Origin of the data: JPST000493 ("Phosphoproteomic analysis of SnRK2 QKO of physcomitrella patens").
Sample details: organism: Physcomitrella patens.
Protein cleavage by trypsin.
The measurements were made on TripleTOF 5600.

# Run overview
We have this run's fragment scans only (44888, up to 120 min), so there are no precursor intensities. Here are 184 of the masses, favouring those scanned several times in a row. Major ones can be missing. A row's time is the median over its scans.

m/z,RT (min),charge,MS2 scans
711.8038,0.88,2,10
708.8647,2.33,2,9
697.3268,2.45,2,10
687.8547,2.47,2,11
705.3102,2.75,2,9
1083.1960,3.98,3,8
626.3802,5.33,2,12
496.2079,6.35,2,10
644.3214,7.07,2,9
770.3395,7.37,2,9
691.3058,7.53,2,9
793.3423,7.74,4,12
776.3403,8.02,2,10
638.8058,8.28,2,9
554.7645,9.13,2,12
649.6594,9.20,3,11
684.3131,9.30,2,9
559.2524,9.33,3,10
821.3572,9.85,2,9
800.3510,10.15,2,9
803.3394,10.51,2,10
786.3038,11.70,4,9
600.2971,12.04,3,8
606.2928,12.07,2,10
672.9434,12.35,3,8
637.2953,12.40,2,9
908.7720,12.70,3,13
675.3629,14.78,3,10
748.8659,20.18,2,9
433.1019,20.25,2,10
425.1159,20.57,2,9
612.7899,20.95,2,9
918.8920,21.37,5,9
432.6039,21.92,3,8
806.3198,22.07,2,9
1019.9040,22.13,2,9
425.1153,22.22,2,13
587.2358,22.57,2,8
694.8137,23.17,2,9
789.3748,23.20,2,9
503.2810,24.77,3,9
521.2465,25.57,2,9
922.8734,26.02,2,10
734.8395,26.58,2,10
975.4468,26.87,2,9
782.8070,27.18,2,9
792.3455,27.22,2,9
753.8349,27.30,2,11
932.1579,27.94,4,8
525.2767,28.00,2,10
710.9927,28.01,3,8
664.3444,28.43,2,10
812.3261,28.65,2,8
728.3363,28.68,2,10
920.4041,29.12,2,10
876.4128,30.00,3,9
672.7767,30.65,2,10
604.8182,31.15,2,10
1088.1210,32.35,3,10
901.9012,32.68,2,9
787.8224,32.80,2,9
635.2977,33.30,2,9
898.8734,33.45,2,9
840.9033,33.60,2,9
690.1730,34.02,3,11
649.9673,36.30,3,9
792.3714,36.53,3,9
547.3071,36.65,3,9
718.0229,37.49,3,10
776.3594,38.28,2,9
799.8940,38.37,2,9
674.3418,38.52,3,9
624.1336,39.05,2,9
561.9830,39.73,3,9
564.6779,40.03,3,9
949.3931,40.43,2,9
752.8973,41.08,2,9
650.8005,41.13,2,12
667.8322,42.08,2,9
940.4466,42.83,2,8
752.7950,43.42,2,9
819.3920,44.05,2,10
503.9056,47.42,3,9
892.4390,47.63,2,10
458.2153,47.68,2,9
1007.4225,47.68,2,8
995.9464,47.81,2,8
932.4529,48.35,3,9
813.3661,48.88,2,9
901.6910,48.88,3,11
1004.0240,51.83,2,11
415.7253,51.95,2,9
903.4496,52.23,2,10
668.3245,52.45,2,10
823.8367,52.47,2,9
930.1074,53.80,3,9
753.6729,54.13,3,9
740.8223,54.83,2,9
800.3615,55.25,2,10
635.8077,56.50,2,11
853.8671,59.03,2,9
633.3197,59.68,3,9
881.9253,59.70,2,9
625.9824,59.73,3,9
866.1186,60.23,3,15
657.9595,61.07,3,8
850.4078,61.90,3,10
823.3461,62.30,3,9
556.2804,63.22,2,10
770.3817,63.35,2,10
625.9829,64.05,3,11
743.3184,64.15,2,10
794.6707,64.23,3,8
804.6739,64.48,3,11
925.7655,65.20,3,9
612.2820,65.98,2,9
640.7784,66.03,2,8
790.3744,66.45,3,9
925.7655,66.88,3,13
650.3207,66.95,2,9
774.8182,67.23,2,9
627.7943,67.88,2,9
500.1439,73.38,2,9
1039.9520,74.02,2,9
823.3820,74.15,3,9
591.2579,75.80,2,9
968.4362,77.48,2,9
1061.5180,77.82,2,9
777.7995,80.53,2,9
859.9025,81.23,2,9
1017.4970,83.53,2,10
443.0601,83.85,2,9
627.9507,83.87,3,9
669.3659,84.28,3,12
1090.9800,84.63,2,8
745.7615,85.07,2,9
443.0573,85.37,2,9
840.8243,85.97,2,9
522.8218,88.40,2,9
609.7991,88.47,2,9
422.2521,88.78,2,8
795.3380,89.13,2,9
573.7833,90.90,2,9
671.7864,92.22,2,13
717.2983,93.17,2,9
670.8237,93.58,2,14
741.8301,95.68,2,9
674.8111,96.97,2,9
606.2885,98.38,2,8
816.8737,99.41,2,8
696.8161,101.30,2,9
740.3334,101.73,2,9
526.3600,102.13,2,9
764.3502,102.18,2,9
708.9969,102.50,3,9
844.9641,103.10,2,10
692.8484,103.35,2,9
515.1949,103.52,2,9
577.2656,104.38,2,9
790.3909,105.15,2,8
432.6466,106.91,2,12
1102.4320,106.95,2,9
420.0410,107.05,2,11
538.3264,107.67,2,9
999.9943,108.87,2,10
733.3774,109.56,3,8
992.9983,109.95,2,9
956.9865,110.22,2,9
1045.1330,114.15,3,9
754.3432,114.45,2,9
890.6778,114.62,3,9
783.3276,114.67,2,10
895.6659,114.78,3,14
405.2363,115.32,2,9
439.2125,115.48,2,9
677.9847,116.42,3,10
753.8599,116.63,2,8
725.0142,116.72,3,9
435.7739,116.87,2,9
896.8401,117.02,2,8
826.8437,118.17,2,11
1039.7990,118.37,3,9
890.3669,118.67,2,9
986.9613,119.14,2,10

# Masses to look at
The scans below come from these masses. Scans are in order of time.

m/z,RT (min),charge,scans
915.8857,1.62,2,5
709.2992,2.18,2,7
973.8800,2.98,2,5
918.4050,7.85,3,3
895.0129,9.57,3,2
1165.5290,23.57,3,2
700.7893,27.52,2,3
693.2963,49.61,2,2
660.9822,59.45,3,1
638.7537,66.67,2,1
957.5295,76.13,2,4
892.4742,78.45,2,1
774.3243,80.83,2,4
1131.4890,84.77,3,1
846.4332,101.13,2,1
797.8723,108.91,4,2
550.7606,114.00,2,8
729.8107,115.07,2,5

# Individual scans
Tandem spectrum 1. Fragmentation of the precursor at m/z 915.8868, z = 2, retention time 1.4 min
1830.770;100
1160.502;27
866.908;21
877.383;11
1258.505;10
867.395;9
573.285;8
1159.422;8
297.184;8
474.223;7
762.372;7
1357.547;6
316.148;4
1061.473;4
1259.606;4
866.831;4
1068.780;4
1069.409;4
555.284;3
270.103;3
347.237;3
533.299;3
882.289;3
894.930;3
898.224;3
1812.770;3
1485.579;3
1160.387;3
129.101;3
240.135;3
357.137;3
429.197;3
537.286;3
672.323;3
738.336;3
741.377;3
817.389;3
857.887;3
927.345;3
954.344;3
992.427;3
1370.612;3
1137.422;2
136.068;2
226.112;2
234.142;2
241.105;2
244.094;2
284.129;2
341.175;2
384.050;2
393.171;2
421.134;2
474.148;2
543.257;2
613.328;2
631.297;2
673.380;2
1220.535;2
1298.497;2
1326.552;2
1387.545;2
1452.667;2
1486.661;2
Annotated peaks:
234.142	y2
347.237	y3
533.299	y5
762.372	y8
877.383	y9
992.427	y10
1159.422	y11
1258.505	y12
1357.547	y13
474.223	b5
573.285	b6
1069.409	b10
1298.497	b13
129.101	y1-H2O
631.297	y6-NH3
1160.502	y12-H3PO4
1259.606	y13-H3PO4
738.336	y15-H3PO4²⁺
240.135	b3-H2O
555.284	b6-H2O
741.377	b8-H3PO4
866.908	prec-H3PO4²⁺
1830.770	prec
Peptide call: VSASEVVS(ph)DDGGDGELSK
Confidence in the match: 99%

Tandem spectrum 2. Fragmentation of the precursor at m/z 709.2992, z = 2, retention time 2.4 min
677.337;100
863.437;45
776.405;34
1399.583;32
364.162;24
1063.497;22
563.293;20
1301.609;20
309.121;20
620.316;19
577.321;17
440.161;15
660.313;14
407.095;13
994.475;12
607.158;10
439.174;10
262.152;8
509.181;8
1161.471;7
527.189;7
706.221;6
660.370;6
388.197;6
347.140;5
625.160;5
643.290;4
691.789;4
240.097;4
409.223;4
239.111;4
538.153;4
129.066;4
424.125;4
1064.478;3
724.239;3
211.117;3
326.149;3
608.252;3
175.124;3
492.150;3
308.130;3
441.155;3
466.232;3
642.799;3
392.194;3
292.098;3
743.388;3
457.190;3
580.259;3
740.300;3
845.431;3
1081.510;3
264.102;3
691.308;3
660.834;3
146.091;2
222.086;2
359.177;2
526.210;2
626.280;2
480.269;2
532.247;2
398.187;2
Annotated peaks:
262.152	y2
409.223	y3
563.293	y5
620.316	y6
677.337	y7
776.405	y8
863.437	y9
994.475	y10
1161.471	y11
424.125	b3
392.194	y3-NH3
845.431	y9-H2O
1063.497	y11-H3PO4
532.247	y11-H3PO4²⁺
239.111	b2-H2O
240.097	b2-NH3
326.149	b3-H3PO4
407.095	b3-NH3
457.190	b4-H3PO4
643.290	b6-H3PO4
724.239	b6-NH3
660.313	prec-H3PO4²⁺
Peptide call: QQS(ph)MSVGGPGFSR
Confidence in the match: 99%

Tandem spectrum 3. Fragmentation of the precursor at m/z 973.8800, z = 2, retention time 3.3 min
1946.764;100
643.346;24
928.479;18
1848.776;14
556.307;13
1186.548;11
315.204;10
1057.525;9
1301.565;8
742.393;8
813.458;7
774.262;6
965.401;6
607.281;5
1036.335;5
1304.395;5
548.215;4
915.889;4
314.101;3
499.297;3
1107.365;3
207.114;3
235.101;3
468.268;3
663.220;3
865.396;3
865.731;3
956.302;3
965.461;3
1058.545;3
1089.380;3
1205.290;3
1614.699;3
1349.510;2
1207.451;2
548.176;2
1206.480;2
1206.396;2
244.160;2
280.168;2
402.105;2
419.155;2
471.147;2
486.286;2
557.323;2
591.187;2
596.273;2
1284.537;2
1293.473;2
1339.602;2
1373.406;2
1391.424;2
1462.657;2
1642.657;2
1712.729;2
Annotated peaks:
315.204	y3
499.297	y5
556.307	y6
643.346	y7
813.458	y9
928.479	y10
1057.525	y11
1186.548	y12
1301.565	y13
402.105	b3
1304.395	b11
1284.537	y13-NH3
1614.699	y16-H2O
419.155	b4-H3PO4
663.220	b6-H3PO4
1036.335	b9-H3PO4
1107.365	b10-H3PO4
1293.473	b12-H3PO4
1946.764	prec
Peptide call: S(ph)FSDEDEEDAVSGPSPAK
Confidence in the match: 50%
Other possibilities: SFS(ph)DEDEEDAVSGPSPAK (prob. 50%)

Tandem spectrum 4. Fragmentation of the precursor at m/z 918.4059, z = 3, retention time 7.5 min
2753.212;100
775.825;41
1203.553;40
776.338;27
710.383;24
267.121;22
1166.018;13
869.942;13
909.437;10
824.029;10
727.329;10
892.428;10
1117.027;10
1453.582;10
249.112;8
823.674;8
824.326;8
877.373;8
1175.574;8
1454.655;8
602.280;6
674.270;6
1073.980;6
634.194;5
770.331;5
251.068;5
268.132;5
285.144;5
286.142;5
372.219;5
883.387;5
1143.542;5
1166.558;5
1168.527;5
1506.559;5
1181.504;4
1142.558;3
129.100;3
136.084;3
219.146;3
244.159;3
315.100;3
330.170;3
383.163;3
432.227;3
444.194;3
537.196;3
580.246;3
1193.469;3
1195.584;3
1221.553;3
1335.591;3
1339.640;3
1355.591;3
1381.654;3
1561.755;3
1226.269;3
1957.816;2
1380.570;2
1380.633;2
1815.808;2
Annotated peaks:
244.159	y2
372.219	y4
710.383	y8
877.373	y9
1193.469	y13
1453.582	y15
775.825	y16²⁺
1166.018	y25²⁺
1203.553	b12
602.280	b12²⁺
129.100	y1-H2O
1355.591	y15-H3PO4
1117.027	y25-H3PO4²⁺
1221.553	y26-NH3²⁺
1380.633	b14-NH3
Peptide call: MYQGGAGGERPVPPYGGSDS(ph)PPSGAGPK
Confidence in the match: 90%

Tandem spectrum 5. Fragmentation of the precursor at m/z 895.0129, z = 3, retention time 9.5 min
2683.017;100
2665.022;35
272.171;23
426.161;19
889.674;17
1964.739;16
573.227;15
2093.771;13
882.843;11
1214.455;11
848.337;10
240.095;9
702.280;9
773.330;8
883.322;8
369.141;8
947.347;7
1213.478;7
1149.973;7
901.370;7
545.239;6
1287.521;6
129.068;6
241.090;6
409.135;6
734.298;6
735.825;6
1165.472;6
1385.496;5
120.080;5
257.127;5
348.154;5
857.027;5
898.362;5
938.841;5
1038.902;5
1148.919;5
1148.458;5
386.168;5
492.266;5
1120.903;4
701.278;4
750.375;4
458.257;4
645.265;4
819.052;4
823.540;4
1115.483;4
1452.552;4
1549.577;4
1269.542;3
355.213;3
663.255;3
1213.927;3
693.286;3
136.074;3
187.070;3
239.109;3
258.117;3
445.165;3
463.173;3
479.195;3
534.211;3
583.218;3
Annotated peaks:
272.171	y2
734.298	y6
848.337	y7
1213.478	y10
1385.496	y12
882.843	y15²⁺
947.347	y16²⁺
1964.739	y17
1120.903	y19²⁺
257.127	b2
386.168	b3
2093.771	b19
355.213	y3-H3PO4
492.266	y4-H3PO4
750.375	y7-H3PO4
1115.483	y10-H3PO4
1287.521	y12-H3PO4
898.362	y16-H3PO4²⁺
938.841	y16-NH3²⁺
239.109	b2-H2O
240.095	b2-NH3
369.141	b3-NH3
426.161	b4-NH3
573.227	b5-NH3
701.278	b6-H2O
702.280	b6-NH3
901.370	b8-H2O
1452.552	b13-H2O
2683.017	prec
187.070	int EG
348.154	int FEA
120.080	immonium F
136.074	immonium Y
Peptide call: QQEGFEAESEYGDSYDNGSHT(ph)PR
Confidence in the match: 90%
Other possibilities: QQEGFEAESEYGDSYDNGS(ph)HTPR (prob. 10%)

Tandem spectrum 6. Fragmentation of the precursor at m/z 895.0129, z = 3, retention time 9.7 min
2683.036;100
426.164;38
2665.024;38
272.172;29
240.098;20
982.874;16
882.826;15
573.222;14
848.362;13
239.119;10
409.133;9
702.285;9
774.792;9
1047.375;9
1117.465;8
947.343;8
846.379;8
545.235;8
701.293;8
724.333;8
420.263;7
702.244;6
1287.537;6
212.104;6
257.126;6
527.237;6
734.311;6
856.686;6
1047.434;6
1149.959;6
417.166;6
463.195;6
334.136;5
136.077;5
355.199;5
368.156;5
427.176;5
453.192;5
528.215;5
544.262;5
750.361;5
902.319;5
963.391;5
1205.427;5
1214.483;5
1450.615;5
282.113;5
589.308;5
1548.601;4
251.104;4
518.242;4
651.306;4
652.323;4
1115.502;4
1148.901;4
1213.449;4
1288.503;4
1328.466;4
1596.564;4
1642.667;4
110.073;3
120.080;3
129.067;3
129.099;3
The same precursor as scan 5 and at about the same time. The peaks in common include that scan's b2, y2, y6, y15²⁺ and y16²⁺.
Annotated peaks:
272.172	y2
453.192	y3
734.311	y6
1213.449	y10
1328.466	y11
1548.601	y13
774.792	y13²⁺
882.826	y15²⁺
947.343	y16²⁺
982.874	y17²⁺
1047.375	y18²⁺
257.126	b2
750.361	y7-H3PO4
1115.502	y10-H3PO4
1287.537	y12-H3PO4
1450.615	y13-H3PO4
1205.427	y21-NH3²⁺
240.098	b2-NH3
368.156	b3-H2O
426.164	b4-NH3
573.222	b5-NH3
701.293	b6-H2O
702.285	b6-NH3
1117.465	b10-H2O
2683.036	prec
251.104	int SY
110.073	immonium H
120.080	immonium F
136.077	immonium Y
Peptide call: QQEGFEAESEYGDSYDNGSHT(ph)PR
Confidence in the match: 80%
Other possibilities: QQEGFEAESEYGDSYDNGS(ph)HTPR (prob. 20%)

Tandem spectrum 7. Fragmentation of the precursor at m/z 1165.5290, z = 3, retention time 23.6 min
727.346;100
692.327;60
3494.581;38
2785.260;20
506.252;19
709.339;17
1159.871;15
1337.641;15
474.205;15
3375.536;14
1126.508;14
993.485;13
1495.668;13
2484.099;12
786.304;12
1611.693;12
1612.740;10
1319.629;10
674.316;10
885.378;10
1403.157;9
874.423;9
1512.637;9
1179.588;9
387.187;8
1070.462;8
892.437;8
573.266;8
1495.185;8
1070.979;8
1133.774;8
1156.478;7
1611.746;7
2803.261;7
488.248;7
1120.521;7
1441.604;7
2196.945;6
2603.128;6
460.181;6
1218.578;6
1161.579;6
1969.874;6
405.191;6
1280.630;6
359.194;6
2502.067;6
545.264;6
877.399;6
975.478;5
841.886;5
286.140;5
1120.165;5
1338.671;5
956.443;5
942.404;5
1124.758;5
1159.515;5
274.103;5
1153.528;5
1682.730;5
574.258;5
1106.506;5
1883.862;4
Annotated peaks:
405.191	y4
506.252	y5
692.327	y6
892.437	y8
993.485	y9
1179.588	y10
1280.630	y11
1337.641	y12
1612.740	y15
1883.862	y18
474.205	b4
727.346	b7
1153.528	b11
1441.604	b14
1512.637	b15
1611.693	b16
1682.730	b17
1969.874	b20
2502.067	b25
2603.128	b26
2803.261	b28
3375.536	b33
387.187	y4-H2O
674.316	y6-H2O
874.423	y8-H2O
975.478	y9-H2O
1161.579	y10-H2O
1319.629	y12-H2O
709.339	b7-H2O
2196.945	b23-H2O
2484.099	b25-H2O
2785.260	b28-H2O
1159.515	prec-H2O³⁺
1159.871	prec-NH3³⁺
3494.581	prec
274.103	int TDG
286.140	int DGL
460.181	int WTDG
488.248	int WTTV
Peptide call: M(ox)TPQPGVPAEEC(cam)GAAVAAESSTGTWTTVWTDGLT
Confidence in the match: 95%

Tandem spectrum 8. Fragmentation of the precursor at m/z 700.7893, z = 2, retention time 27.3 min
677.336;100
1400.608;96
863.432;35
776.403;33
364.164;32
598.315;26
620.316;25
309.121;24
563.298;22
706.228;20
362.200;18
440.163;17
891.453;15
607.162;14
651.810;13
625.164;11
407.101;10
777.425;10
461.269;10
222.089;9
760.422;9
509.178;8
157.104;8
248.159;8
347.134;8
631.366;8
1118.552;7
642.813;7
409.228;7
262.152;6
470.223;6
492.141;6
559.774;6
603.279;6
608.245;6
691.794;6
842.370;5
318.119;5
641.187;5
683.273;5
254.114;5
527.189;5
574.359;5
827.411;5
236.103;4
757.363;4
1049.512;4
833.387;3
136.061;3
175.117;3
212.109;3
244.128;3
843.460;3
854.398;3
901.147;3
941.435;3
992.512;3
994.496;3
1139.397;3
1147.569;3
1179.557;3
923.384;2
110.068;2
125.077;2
Compared with scan 2, the neutral mass is about 17.02 Da lighter. Shared peaks include that scan's y2, y5, y6, y7, y8, y9 and y10. Moved by the same mass: scan 2's b3 to 407.101.
Annotated peaks:
175.117	y1
262.152	y2
563.298	y5
620.316	y6
677.336	y7
776.403	y8
863.432	y9
994.496	y10
407.101	b3
625.164	b5
603.279	y6-NH3
222.089	b2-H2O
309.121	b3-H3PO4
440.163	b4-H3PO4
527.189	b5-H3PO4
607.162	b5-H2O
706.228	b6-H2O
683.273	b7-H3PO4
651.810	prec-H3PO4²⁺
691.794	prec-H2O²⁺
244.128	int SVG
Peptide call: (pyro)-QQS(ph)MSVGGPGFSR
Confidence in the match: 99%

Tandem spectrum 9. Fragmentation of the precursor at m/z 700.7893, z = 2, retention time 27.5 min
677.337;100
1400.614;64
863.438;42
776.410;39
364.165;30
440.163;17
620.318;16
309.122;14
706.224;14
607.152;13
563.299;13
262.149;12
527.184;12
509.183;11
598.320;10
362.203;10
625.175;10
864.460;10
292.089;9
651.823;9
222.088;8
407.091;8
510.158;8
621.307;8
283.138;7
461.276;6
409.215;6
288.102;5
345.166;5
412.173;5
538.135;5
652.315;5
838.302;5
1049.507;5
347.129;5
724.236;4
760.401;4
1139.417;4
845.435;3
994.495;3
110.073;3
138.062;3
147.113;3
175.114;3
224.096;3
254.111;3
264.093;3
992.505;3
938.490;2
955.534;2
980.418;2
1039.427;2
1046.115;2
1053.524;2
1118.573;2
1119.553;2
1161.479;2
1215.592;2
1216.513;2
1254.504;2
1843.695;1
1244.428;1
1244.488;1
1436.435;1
Same precursor as scan 8 and at about the same time. Recurring here: scan 8's b5, y2, y5, y6, y7, y8, y9 and y10.
Annotated peaks:
262.149	y2
409.215	y3
563.299	y5
620.318	y6
677.337	y7
776.410	y8
863.438	y9
994.495	y10
1161.479	y11
407.091	b3
538.135	b4
625.175	b5
724.236	b6
1139.417	b11
845.435	y9-H2O
222.088	b2-H2O
309.122	b3-H3PO4
440.163	b4-H3PO4
527.184	b5-H3PO4
607.152	b5-H2O
706.224	b6-H2O
Peptide call: (pyro)-QQS(ph)MSVGGPGFSR
Confidence in the match: 99%

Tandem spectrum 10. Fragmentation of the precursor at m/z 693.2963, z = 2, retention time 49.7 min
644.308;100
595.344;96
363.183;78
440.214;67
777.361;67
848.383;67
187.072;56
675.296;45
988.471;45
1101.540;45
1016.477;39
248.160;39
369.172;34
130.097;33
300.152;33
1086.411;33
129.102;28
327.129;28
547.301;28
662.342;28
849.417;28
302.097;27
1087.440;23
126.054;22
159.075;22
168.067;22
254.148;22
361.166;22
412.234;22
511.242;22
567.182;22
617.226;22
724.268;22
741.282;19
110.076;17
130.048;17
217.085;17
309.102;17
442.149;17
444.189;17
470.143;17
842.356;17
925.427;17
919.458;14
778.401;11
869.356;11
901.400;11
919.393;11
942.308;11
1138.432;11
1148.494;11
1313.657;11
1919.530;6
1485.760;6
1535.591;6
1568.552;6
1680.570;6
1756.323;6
Annotated peaks:
248.160	y2
363.183	y3
547.301	y5
662.342	y6
777.361	y7
848.383	y8
187.072	b2
300.152	b3
724.268	b7
1138.432	b11
129.102	y1-H2O
988.471	y10-H3PO4
1101.540	y11-H3PO4
369.172	b4-H3PO4
440.214	b5-H3PO4
511.242	b6-H3PO4
925.427	b10-H3PO4
159.075	a2
644.308	prec-H3PO4²⁺
302.097	int ADD
Peptide call: DALS(ph)AADDALDTK
Confidence in the match: 99%

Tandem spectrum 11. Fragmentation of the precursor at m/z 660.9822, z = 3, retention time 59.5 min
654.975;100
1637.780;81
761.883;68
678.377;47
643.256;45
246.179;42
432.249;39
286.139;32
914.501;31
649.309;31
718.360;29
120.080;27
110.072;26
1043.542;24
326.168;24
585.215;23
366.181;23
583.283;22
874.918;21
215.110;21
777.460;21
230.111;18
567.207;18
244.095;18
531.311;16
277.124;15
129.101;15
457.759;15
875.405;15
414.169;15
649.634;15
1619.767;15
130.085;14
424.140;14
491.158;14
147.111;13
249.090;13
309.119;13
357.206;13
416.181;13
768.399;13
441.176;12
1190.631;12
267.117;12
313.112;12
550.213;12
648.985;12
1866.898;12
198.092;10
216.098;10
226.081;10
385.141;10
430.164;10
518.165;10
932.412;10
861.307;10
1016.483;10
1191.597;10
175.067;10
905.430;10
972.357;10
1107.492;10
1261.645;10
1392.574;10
Annotated peaks:
147.111	y1
246.179	y2
432.249	y4
531.311	y5
678.377	y6
777.460	y7
914.501	y8
457.759	y8²⁺
1043.542	y9
1190.631	y10
1261.645	y11
718.360	y13²⁺
761.883	y14²⁺
1637.780	y15
1866.898	y17
216.098	b3
129.101	y1-H2O
130.085	y1-NH3
1619.767	y15-H2O
874.918	y16-NH3²⁺
441.176	b5-H2O
654.975	prec-H2O³⁺
230.111	int TQ
286.139	int VGE
110.072	immonium H
120.080	immonium F
Peptide call: GGTQDSSSAFEHVFVGEVK
Confidence in the match: 99%

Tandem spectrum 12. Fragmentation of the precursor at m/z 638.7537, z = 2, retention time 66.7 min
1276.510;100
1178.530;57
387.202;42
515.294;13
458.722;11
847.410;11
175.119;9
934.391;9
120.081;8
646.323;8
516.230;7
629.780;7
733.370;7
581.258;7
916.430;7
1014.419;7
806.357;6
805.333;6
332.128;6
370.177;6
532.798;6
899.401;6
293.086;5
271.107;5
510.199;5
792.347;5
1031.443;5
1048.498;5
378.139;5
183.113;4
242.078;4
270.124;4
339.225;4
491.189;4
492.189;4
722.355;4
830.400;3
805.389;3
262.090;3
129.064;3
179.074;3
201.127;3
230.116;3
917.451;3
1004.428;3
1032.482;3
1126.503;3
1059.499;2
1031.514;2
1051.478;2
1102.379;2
Annotated peaks:
175.119	y1
387.202	y3
515.294	y4
646.323	y5
733.370	y6
847.410	y7
1014.419	y8
1102.379	b9
370.177	y3-NH3
916.430	y8-H3PO4
458.722	y8-H3PO4²⁺
1031.443	y9-H3PO4
516.230	y9-H3PO4²⁺
332.128	b3-H3PO4
792.347	b7-H3PO4
1004.428	b9-H3PO4
1276.510	prec
120.081	immonium F
Peptide call: FDS(ph)NSMKPDR
Confidence in the match: 99%

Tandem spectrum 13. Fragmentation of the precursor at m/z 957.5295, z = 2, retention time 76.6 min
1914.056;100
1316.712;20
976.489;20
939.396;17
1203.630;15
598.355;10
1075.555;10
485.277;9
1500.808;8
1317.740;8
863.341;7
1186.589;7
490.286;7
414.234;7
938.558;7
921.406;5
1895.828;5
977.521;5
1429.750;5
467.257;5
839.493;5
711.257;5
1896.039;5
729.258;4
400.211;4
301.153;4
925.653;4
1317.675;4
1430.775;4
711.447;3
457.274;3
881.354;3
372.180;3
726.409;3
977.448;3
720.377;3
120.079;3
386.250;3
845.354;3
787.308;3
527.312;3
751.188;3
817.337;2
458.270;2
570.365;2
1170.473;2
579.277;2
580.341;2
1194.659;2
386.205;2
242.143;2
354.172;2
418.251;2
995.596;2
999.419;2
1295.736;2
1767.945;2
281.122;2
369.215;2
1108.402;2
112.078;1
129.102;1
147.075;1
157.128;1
Annotated peaks:
490.286	y4
720.377	y6
976.489	y9
1075.555	y10
1203.630	y11
1316.712	y12
1500.808	y14
414.234	b5
485.277	b6
598.355	b7
711.447	b8
839.493	b9
938.558	b10
995.596	b11
1295.736	b14
1767.945	b18
129.102	y1-H2O
1186.589	y11-NH3
467.257	b6-H2O
580.341	b7-H2O
457.274	a6
1914.056	prec
301.153	int AQT
Peptide call: LSGGVAIIQVGAQTETELK
Confidence in the match: 99%

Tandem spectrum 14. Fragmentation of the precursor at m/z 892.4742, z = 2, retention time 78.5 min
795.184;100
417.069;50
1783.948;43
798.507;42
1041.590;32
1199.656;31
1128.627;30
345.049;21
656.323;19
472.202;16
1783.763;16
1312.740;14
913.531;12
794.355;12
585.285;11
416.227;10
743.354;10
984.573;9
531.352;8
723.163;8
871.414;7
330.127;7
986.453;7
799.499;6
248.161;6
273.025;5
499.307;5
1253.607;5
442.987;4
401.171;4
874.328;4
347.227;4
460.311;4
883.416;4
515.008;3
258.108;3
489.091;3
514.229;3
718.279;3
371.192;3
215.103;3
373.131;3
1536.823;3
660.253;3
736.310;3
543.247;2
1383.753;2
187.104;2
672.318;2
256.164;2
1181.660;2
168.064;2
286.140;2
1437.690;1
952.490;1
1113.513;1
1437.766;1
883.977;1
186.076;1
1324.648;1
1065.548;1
Annotated peaks:
248.161	y2
347.227	y3
460.311	y4
531.352	y5
798.507	y8
913.531	y9
984.573	y10
1041.590	y11
1128.627	y12
1199.656	y13
1312.740	y14
215.103	b2
330.127	b3
401.171	b4
472.202	b5
585.285	b6
656.323	b7
743.354	b8
871.414	b10
986.453	b11
1253.607	b14
1324.648	b15
1181.660	y13-H2O
1437.766	y16-NH3
187.104	a2
883.977	prec-NH3²⁺
1783.948	prec
256.164	int AAL
258.108	int DAA
286.140	int VDA
371.192	int DAAL
Peptide call: DVDAALASGADPGIALVTK
Confidence in the match: 99%

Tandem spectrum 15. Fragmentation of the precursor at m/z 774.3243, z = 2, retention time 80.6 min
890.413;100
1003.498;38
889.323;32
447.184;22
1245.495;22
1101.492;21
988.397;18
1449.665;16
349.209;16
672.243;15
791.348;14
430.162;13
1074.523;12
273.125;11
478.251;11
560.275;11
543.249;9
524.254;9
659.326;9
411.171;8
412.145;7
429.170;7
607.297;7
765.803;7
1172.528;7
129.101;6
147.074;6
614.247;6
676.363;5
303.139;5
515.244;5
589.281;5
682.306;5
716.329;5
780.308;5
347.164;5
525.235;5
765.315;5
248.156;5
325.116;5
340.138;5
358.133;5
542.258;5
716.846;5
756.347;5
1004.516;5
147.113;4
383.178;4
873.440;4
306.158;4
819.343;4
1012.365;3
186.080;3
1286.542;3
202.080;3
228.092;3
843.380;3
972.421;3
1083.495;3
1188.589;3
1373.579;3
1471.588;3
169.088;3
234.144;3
Annotated peaks:
147.113	y1
248.156	y2
349.209	y3
478.251	y4
607.297	y5
889.323	y7
988.397	y8
1101.492	y9
1172.528	y10
1286.542	y11
1373.579	y12
447.184	b5
560.275	b6
659.326	b7
129.101	y1-H2O
589.281	y5-H2O
791.348	y7-H3PO4
890.413	y8-H3PO4
1003.498	y9-H3PO4
1074.523	y10-H3PO4
1188.589	y11-H3PO4
358.133	b4-H2O
429.170	b5-H2O
430.162	b5-NH3
542.258	b6-H2O
543.249	b6-NH3
843.380	b9-H3PO4
972.421	b10-H3PO4
147.074	a2
765.315	prec-H2O²⁺
765.803	prec-NH3²⁺
Peptide call: SSSNAIVS(ph)DEETTK
Confidence in the match: 99%

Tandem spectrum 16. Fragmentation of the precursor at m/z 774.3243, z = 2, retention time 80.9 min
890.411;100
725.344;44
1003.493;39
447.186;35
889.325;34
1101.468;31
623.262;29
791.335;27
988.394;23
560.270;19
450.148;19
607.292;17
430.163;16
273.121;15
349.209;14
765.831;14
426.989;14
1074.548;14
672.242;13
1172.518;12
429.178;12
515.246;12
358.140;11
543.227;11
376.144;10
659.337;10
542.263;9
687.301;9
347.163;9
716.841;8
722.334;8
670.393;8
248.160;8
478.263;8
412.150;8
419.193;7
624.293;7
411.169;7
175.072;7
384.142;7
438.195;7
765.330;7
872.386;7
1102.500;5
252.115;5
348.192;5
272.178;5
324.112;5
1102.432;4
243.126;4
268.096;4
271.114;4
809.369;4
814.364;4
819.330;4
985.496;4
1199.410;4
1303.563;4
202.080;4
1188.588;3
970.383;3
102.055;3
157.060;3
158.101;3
Same precursor as scan 15 and at about the same time. The peaks in common include scan 15's b7, y2, y3, y5, y7, y8, y9 and y10.
Annotated peaks:
248.160	y2
349.209	y3
607.292	y5
722.334	y6
889.325	y7
988.394	y8
1101.468	y9
1172.518	y10
687.301	y12²⁺
175.072	b2
376.144	b4
447.186	b5
560.270	b6
659.337	b7
791.335	y7-H3PO4
890.411	y8-H3PO4
970.383	y8-H2O
1003.493	y9-H3PO4
1074.548	y10-H3PO4
1188.588	y11-H3PO4
157.060	b2-H2O
358.140	b4-H2O
429.178	b5-H2O
430.163	b5-NH3
542.263	b6-H2O
1303.563	b13-H3PO4
419.193	a5
725.344	prec-H3PO4²⁺
765.330	prec-H2O²⁺
273.121	int SNA
102.055	immonium E
Peptide call: SSSNAIVS(ph)DEETTK
Confidence in the match: 99%

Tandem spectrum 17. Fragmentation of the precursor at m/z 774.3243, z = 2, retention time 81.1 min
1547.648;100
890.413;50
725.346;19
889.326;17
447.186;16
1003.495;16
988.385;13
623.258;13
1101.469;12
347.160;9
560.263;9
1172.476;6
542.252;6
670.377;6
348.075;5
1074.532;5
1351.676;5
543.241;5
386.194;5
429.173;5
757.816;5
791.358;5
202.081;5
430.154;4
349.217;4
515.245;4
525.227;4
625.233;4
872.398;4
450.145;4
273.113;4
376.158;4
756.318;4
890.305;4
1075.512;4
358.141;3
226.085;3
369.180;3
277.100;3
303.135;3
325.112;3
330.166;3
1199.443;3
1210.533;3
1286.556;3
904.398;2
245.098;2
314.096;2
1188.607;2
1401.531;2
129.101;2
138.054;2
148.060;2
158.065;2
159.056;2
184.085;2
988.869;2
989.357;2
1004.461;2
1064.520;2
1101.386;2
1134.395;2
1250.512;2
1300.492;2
The same precursor as scan 15. Shared peaks include that scan's b5, b6, y7, y8, y9 and y11.
Annotated peaks:
889.326	y7
988.385	y8
1101.469	y9
1286.556	y11
447.186	b5
560.263	b6
1199.443	b11
1300.492	b12
1401.531	b13
129.101	y1-H2O
890.413	y8-H3PO4
1003.495	y9-H3PO4
1074.532	y10-H3PO4
358.141	b4-H2O
429.173	b5-H2O
430.154	b5-NH3
542.252	b6-H2O
543.241	b6-NH3
725.346	prec-H3PO4²⁺
1547.648	prec
202.081	int SN
Peptide call: SSSNAIVS(ph)DEETTK
Confidence in the match: 55%
Other possibilities: SSSNAIVSDEET(ph)TK (prob. 20%); SSSNAIVSDEETT(ph)K (prob. 20%)

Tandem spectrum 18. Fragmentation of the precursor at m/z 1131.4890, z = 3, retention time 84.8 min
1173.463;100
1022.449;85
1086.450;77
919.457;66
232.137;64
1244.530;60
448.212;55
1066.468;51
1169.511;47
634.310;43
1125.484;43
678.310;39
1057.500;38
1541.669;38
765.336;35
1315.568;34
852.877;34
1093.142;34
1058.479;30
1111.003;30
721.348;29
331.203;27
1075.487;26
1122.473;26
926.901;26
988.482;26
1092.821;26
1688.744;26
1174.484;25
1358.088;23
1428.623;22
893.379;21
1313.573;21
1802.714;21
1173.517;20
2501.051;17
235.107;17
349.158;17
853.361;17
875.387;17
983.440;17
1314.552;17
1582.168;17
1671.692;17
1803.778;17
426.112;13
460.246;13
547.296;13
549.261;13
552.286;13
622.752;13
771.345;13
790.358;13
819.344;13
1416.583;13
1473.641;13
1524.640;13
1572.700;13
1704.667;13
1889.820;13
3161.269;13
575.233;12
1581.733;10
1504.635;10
Annotated peaks:
232.137	y2
331.203	y3
460.246	y4
634.310	y6
721.348	y7
919.457	y9
1086.450	y10
1173.463	y11
1244.530	y12
622.752	y12²⁺
1315.568	y13
1416.583	y14
1314.552	y25²⁺
1358.088	y26²⁺
235.107	b2
448.212	b4
549.261	b5
678.310	b6
765.336	b7
1022.449	b9
1169.511	b10
1313.573	b12
1541.669	b14
1688.744	b15
1889.820	b17
3161.269	b30
988.482	y10-H3PO4
1075.487	y11-H3PO4
1473.641	y29-H3PO4²⁺
875.387	b8-H2O
1524.640	b14-NH3
1671.692	b15-NH3
1125.484	prec-H2O³⁺
Peptide call: YANVTESQEFGSDLFNSSTAASS(ph)PTSSSEVGR
Confidence in the match: 98%

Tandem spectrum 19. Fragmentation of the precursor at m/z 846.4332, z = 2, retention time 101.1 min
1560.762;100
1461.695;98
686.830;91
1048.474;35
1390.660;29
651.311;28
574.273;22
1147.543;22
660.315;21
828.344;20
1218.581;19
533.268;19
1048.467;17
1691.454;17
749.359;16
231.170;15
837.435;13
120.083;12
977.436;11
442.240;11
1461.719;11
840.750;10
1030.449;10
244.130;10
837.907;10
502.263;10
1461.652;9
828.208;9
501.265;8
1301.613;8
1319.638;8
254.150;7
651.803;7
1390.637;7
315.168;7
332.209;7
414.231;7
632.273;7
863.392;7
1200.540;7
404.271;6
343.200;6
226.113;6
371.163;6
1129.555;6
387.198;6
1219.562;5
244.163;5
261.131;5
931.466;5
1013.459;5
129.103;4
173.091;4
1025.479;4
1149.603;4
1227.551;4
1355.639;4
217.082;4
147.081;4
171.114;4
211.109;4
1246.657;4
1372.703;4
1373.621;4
Annotated peaks:
231.170	y2
1246.657	y13
173.091	b2
749.359	b8
863.392	b9
977.436	b10
1048.467	b11
1147.543	b12
1218.581	b13
1319.638	b14
1390.660	b15
1461.695	b16
1560.762	b17
371.163	b4-H2O
632.273	b7-H2O
1030.449	b11-H2O
1301.613	b14-H2O
1373.621	b15-NH3
837.435	prec-H2O²⁺
837.907	prec-NH3²⁺
171.114	int AV
217.082	int SE
244.130	int ATA
315.168	int ATAA
343.200	int AVAT
120.083	immonium F
Peptide call: TASEGGFVNNAVATAAVL
Confidence in the match: 99%

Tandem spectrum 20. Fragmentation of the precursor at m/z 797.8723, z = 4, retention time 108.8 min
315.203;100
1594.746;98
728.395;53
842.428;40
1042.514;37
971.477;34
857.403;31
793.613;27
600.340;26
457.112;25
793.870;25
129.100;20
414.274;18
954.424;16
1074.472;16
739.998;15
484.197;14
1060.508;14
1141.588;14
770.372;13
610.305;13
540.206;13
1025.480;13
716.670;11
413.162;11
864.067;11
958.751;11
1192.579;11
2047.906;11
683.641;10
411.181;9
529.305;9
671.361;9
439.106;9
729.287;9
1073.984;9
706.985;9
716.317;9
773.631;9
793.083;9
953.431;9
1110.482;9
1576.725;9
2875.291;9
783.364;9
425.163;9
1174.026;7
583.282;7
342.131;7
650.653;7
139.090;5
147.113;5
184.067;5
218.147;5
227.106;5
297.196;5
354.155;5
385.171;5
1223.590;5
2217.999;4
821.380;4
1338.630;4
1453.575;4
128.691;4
Annotated peaks:
147.113	y1
218.147	y2
315.203	y3
414.274	y4
529.305	y5
600.340	y6
671.361	y7
728.395	y8
842.428	y9
971.477	y10
1042.514	y11
1141.588	y12
2047.906	b19
1073.984	b20²⁺
716.317	b20³⁺
2217.999	b21
739.998	b21³⁺
1174.026	b22²⁺
958.751	b28³⁺
1025.480	y11-NH3
227.106	b2-NH3
770.372	b7-H2O
857.403	b8-H3PO4
1338.630	b13-H3PO4
1060.508	b21-H3PO4²⁺
793.613	prec-NH3⁴⁺
342.131	int PED
385.171	int PTDA
793.870	prec-NH3⁴⁺ iso1
Peptide call: KDESEKAS(ph)PPTDAKPEDAAVAENGAADVPAK
Confidence in the match: 65%
Other possibilities: KDES(ph)EKASPPTDAKPEDAAVAENGAADVPAK (prob. 20%)

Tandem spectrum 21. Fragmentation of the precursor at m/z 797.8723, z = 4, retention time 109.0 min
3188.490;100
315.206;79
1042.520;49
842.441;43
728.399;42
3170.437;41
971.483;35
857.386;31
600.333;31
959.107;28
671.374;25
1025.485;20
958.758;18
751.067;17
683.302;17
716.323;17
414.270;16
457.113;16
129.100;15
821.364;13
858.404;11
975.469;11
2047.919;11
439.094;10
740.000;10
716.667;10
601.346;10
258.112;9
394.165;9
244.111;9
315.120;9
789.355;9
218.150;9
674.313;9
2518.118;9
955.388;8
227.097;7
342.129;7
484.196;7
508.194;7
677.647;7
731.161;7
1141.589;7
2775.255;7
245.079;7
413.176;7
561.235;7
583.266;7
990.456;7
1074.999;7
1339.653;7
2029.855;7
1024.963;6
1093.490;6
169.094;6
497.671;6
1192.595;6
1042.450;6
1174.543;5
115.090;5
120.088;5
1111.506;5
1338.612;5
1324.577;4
Annotated peaks:
218.150	y2
315.206	y3
414.270	y4
600.333	y6
671.374	y7
728.399	y8
842.441	y9
971.483	y10
1042.520	y11
1141.589	y12
955.388	b8
2047.919	b19
683.302	b19³⁺
716.323	b20³⁺
740.000	b21³⁺
2518.118	b24
2775.255	b27
958.758	b28³⁺
1025.485	y11-NH3
857.386	b8-H3PO4
1338.612	b13-H3PO4
2029.855	b19-H2O
975.469	b19-H3PO4²⁺
3188.490	prec
245.079	int DE
258.112	int DAA
342.129	int PED
Peptide call: KDESEKAS(ph)PPTDAKPEDAAVAENGAADVPAK
Confidence in the match: 70%
Other possibilities: KDES(ph)EKASPPTDAKPEDAAVAENGAADVPAK (prob. 20%)

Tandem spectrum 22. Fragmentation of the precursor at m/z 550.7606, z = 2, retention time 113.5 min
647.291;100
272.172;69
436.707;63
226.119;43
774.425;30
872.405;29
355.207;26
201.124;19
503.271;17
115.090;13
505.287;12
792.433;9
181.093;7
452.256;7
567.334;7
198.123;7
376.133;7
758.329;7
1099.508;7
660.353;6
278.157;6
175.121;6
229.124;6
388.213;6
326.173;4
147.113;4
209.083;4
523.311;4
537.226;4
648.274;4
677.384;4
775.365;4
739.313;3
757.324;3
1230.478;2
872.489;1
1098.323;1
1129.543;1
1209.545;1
Annotated peaks:
175.121	y1
272.172	y2
647.291	y5
775.365	y6
872.405	y7
436.707	y7²⁺
326.173	b3
355.207	y3-H3PO4
452.256	y4-H3PO4
677.384	y6-H3PO4
758.329	y6-NH3
774.425	y7-H3PO4
201.124	a2
198.123	int PQ-CO
226.119	int PQ
Peptide call: DLPQPPT(ph)PR
Confidence in the match: 99%

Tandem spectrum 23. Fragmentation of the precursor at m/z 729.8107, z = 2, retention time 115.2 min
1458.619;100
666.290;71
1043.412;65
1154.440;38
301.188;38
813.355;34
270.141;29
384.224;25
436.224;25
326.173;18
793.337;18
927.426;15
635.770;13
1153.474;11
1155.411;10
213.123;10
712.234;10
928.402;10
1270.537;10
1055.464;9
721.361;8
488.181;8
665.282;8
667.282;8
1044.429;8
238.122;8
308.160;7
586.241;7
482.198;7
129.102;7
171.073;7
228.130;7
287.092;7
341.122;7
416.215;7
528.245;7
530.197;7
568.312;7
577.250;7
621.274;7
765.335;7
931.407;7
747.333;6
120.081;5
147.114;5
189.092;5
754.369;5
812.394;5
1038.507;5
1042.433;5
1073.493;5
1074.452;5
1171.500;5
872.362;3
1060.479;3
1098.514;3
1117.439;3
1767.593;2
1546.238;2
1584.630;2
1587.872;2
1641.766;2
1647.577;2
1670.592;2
Annotated peaks:
147.114	y1
301.188	y3
482.198	y4
666.290	y6
813.355	y7
1043.412	y9
586.241	y10²⁺
1270.537	y11
635.770	y11²⁺
416.215	b4
793.337	b7
129.102	y1-H2O
384.224	y4-H3PO4
568.312	y6-H3PO4
1073.493	y10-H3PO4
1153.474	y10-H2O
1154.440	y10-NH3
171.073	b2-H2O
270.141	b3-H2O
1458.619	prec
120.081	immonium F
Peptide call: STVQDDFPST(ph)PGK
Confidence in the match: 98%

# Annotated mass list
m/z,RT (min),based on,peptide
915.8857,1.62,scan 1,VSASEVVS(ph)DDGGDGELSK
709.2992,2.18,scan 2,QQS(ph)MSVGGPGFSR
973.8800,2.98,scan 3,S(ph)FSDEDEEDAVSGPSPAK (site uncertain)
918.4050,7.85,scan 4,MYQGGAGGERPVPPYGGSDS(ph)PPSGAGPK
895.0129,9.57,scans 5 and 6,QQEGFEAESEYGDSYDNGSHT(ph)PR (site uncertain)
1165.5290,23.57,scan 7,M(ox)TPQPGVPAEEC(cam)GAAVAAESSTGTWTTVWTDGLT
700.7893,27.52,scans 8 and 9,(pyro)-QQS(ph)MSVGGPGFSR
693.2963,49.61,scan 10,DALS(ph)AADDALDTK
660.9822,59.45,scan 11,GGTQDSSSAFEHVFVGEVK
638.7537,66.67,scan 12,FDS(ph)NSMKPDR
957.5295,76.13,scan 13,LSGGVAIIQVGAQTETELK
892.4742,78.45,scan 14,DVDAALASGADPGIALVTK
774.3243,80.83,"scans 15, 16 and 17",SSSNAIVS(ph)DEETTK
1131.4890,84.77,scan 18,YANVTESQEFGSDLFNSSTAASS(ph)PTSSSEVGR
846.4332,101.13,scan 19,TASEGGFVNNAVATAAVL
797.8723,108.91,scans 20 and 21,KDESEKAS(ph)PPTDAKPEDAAVAENGAADVPAK (site uncertain)
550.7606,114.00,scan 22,DLPQPPT(ph)PR
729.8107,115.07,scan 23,STVQDDFPST(ph)PGK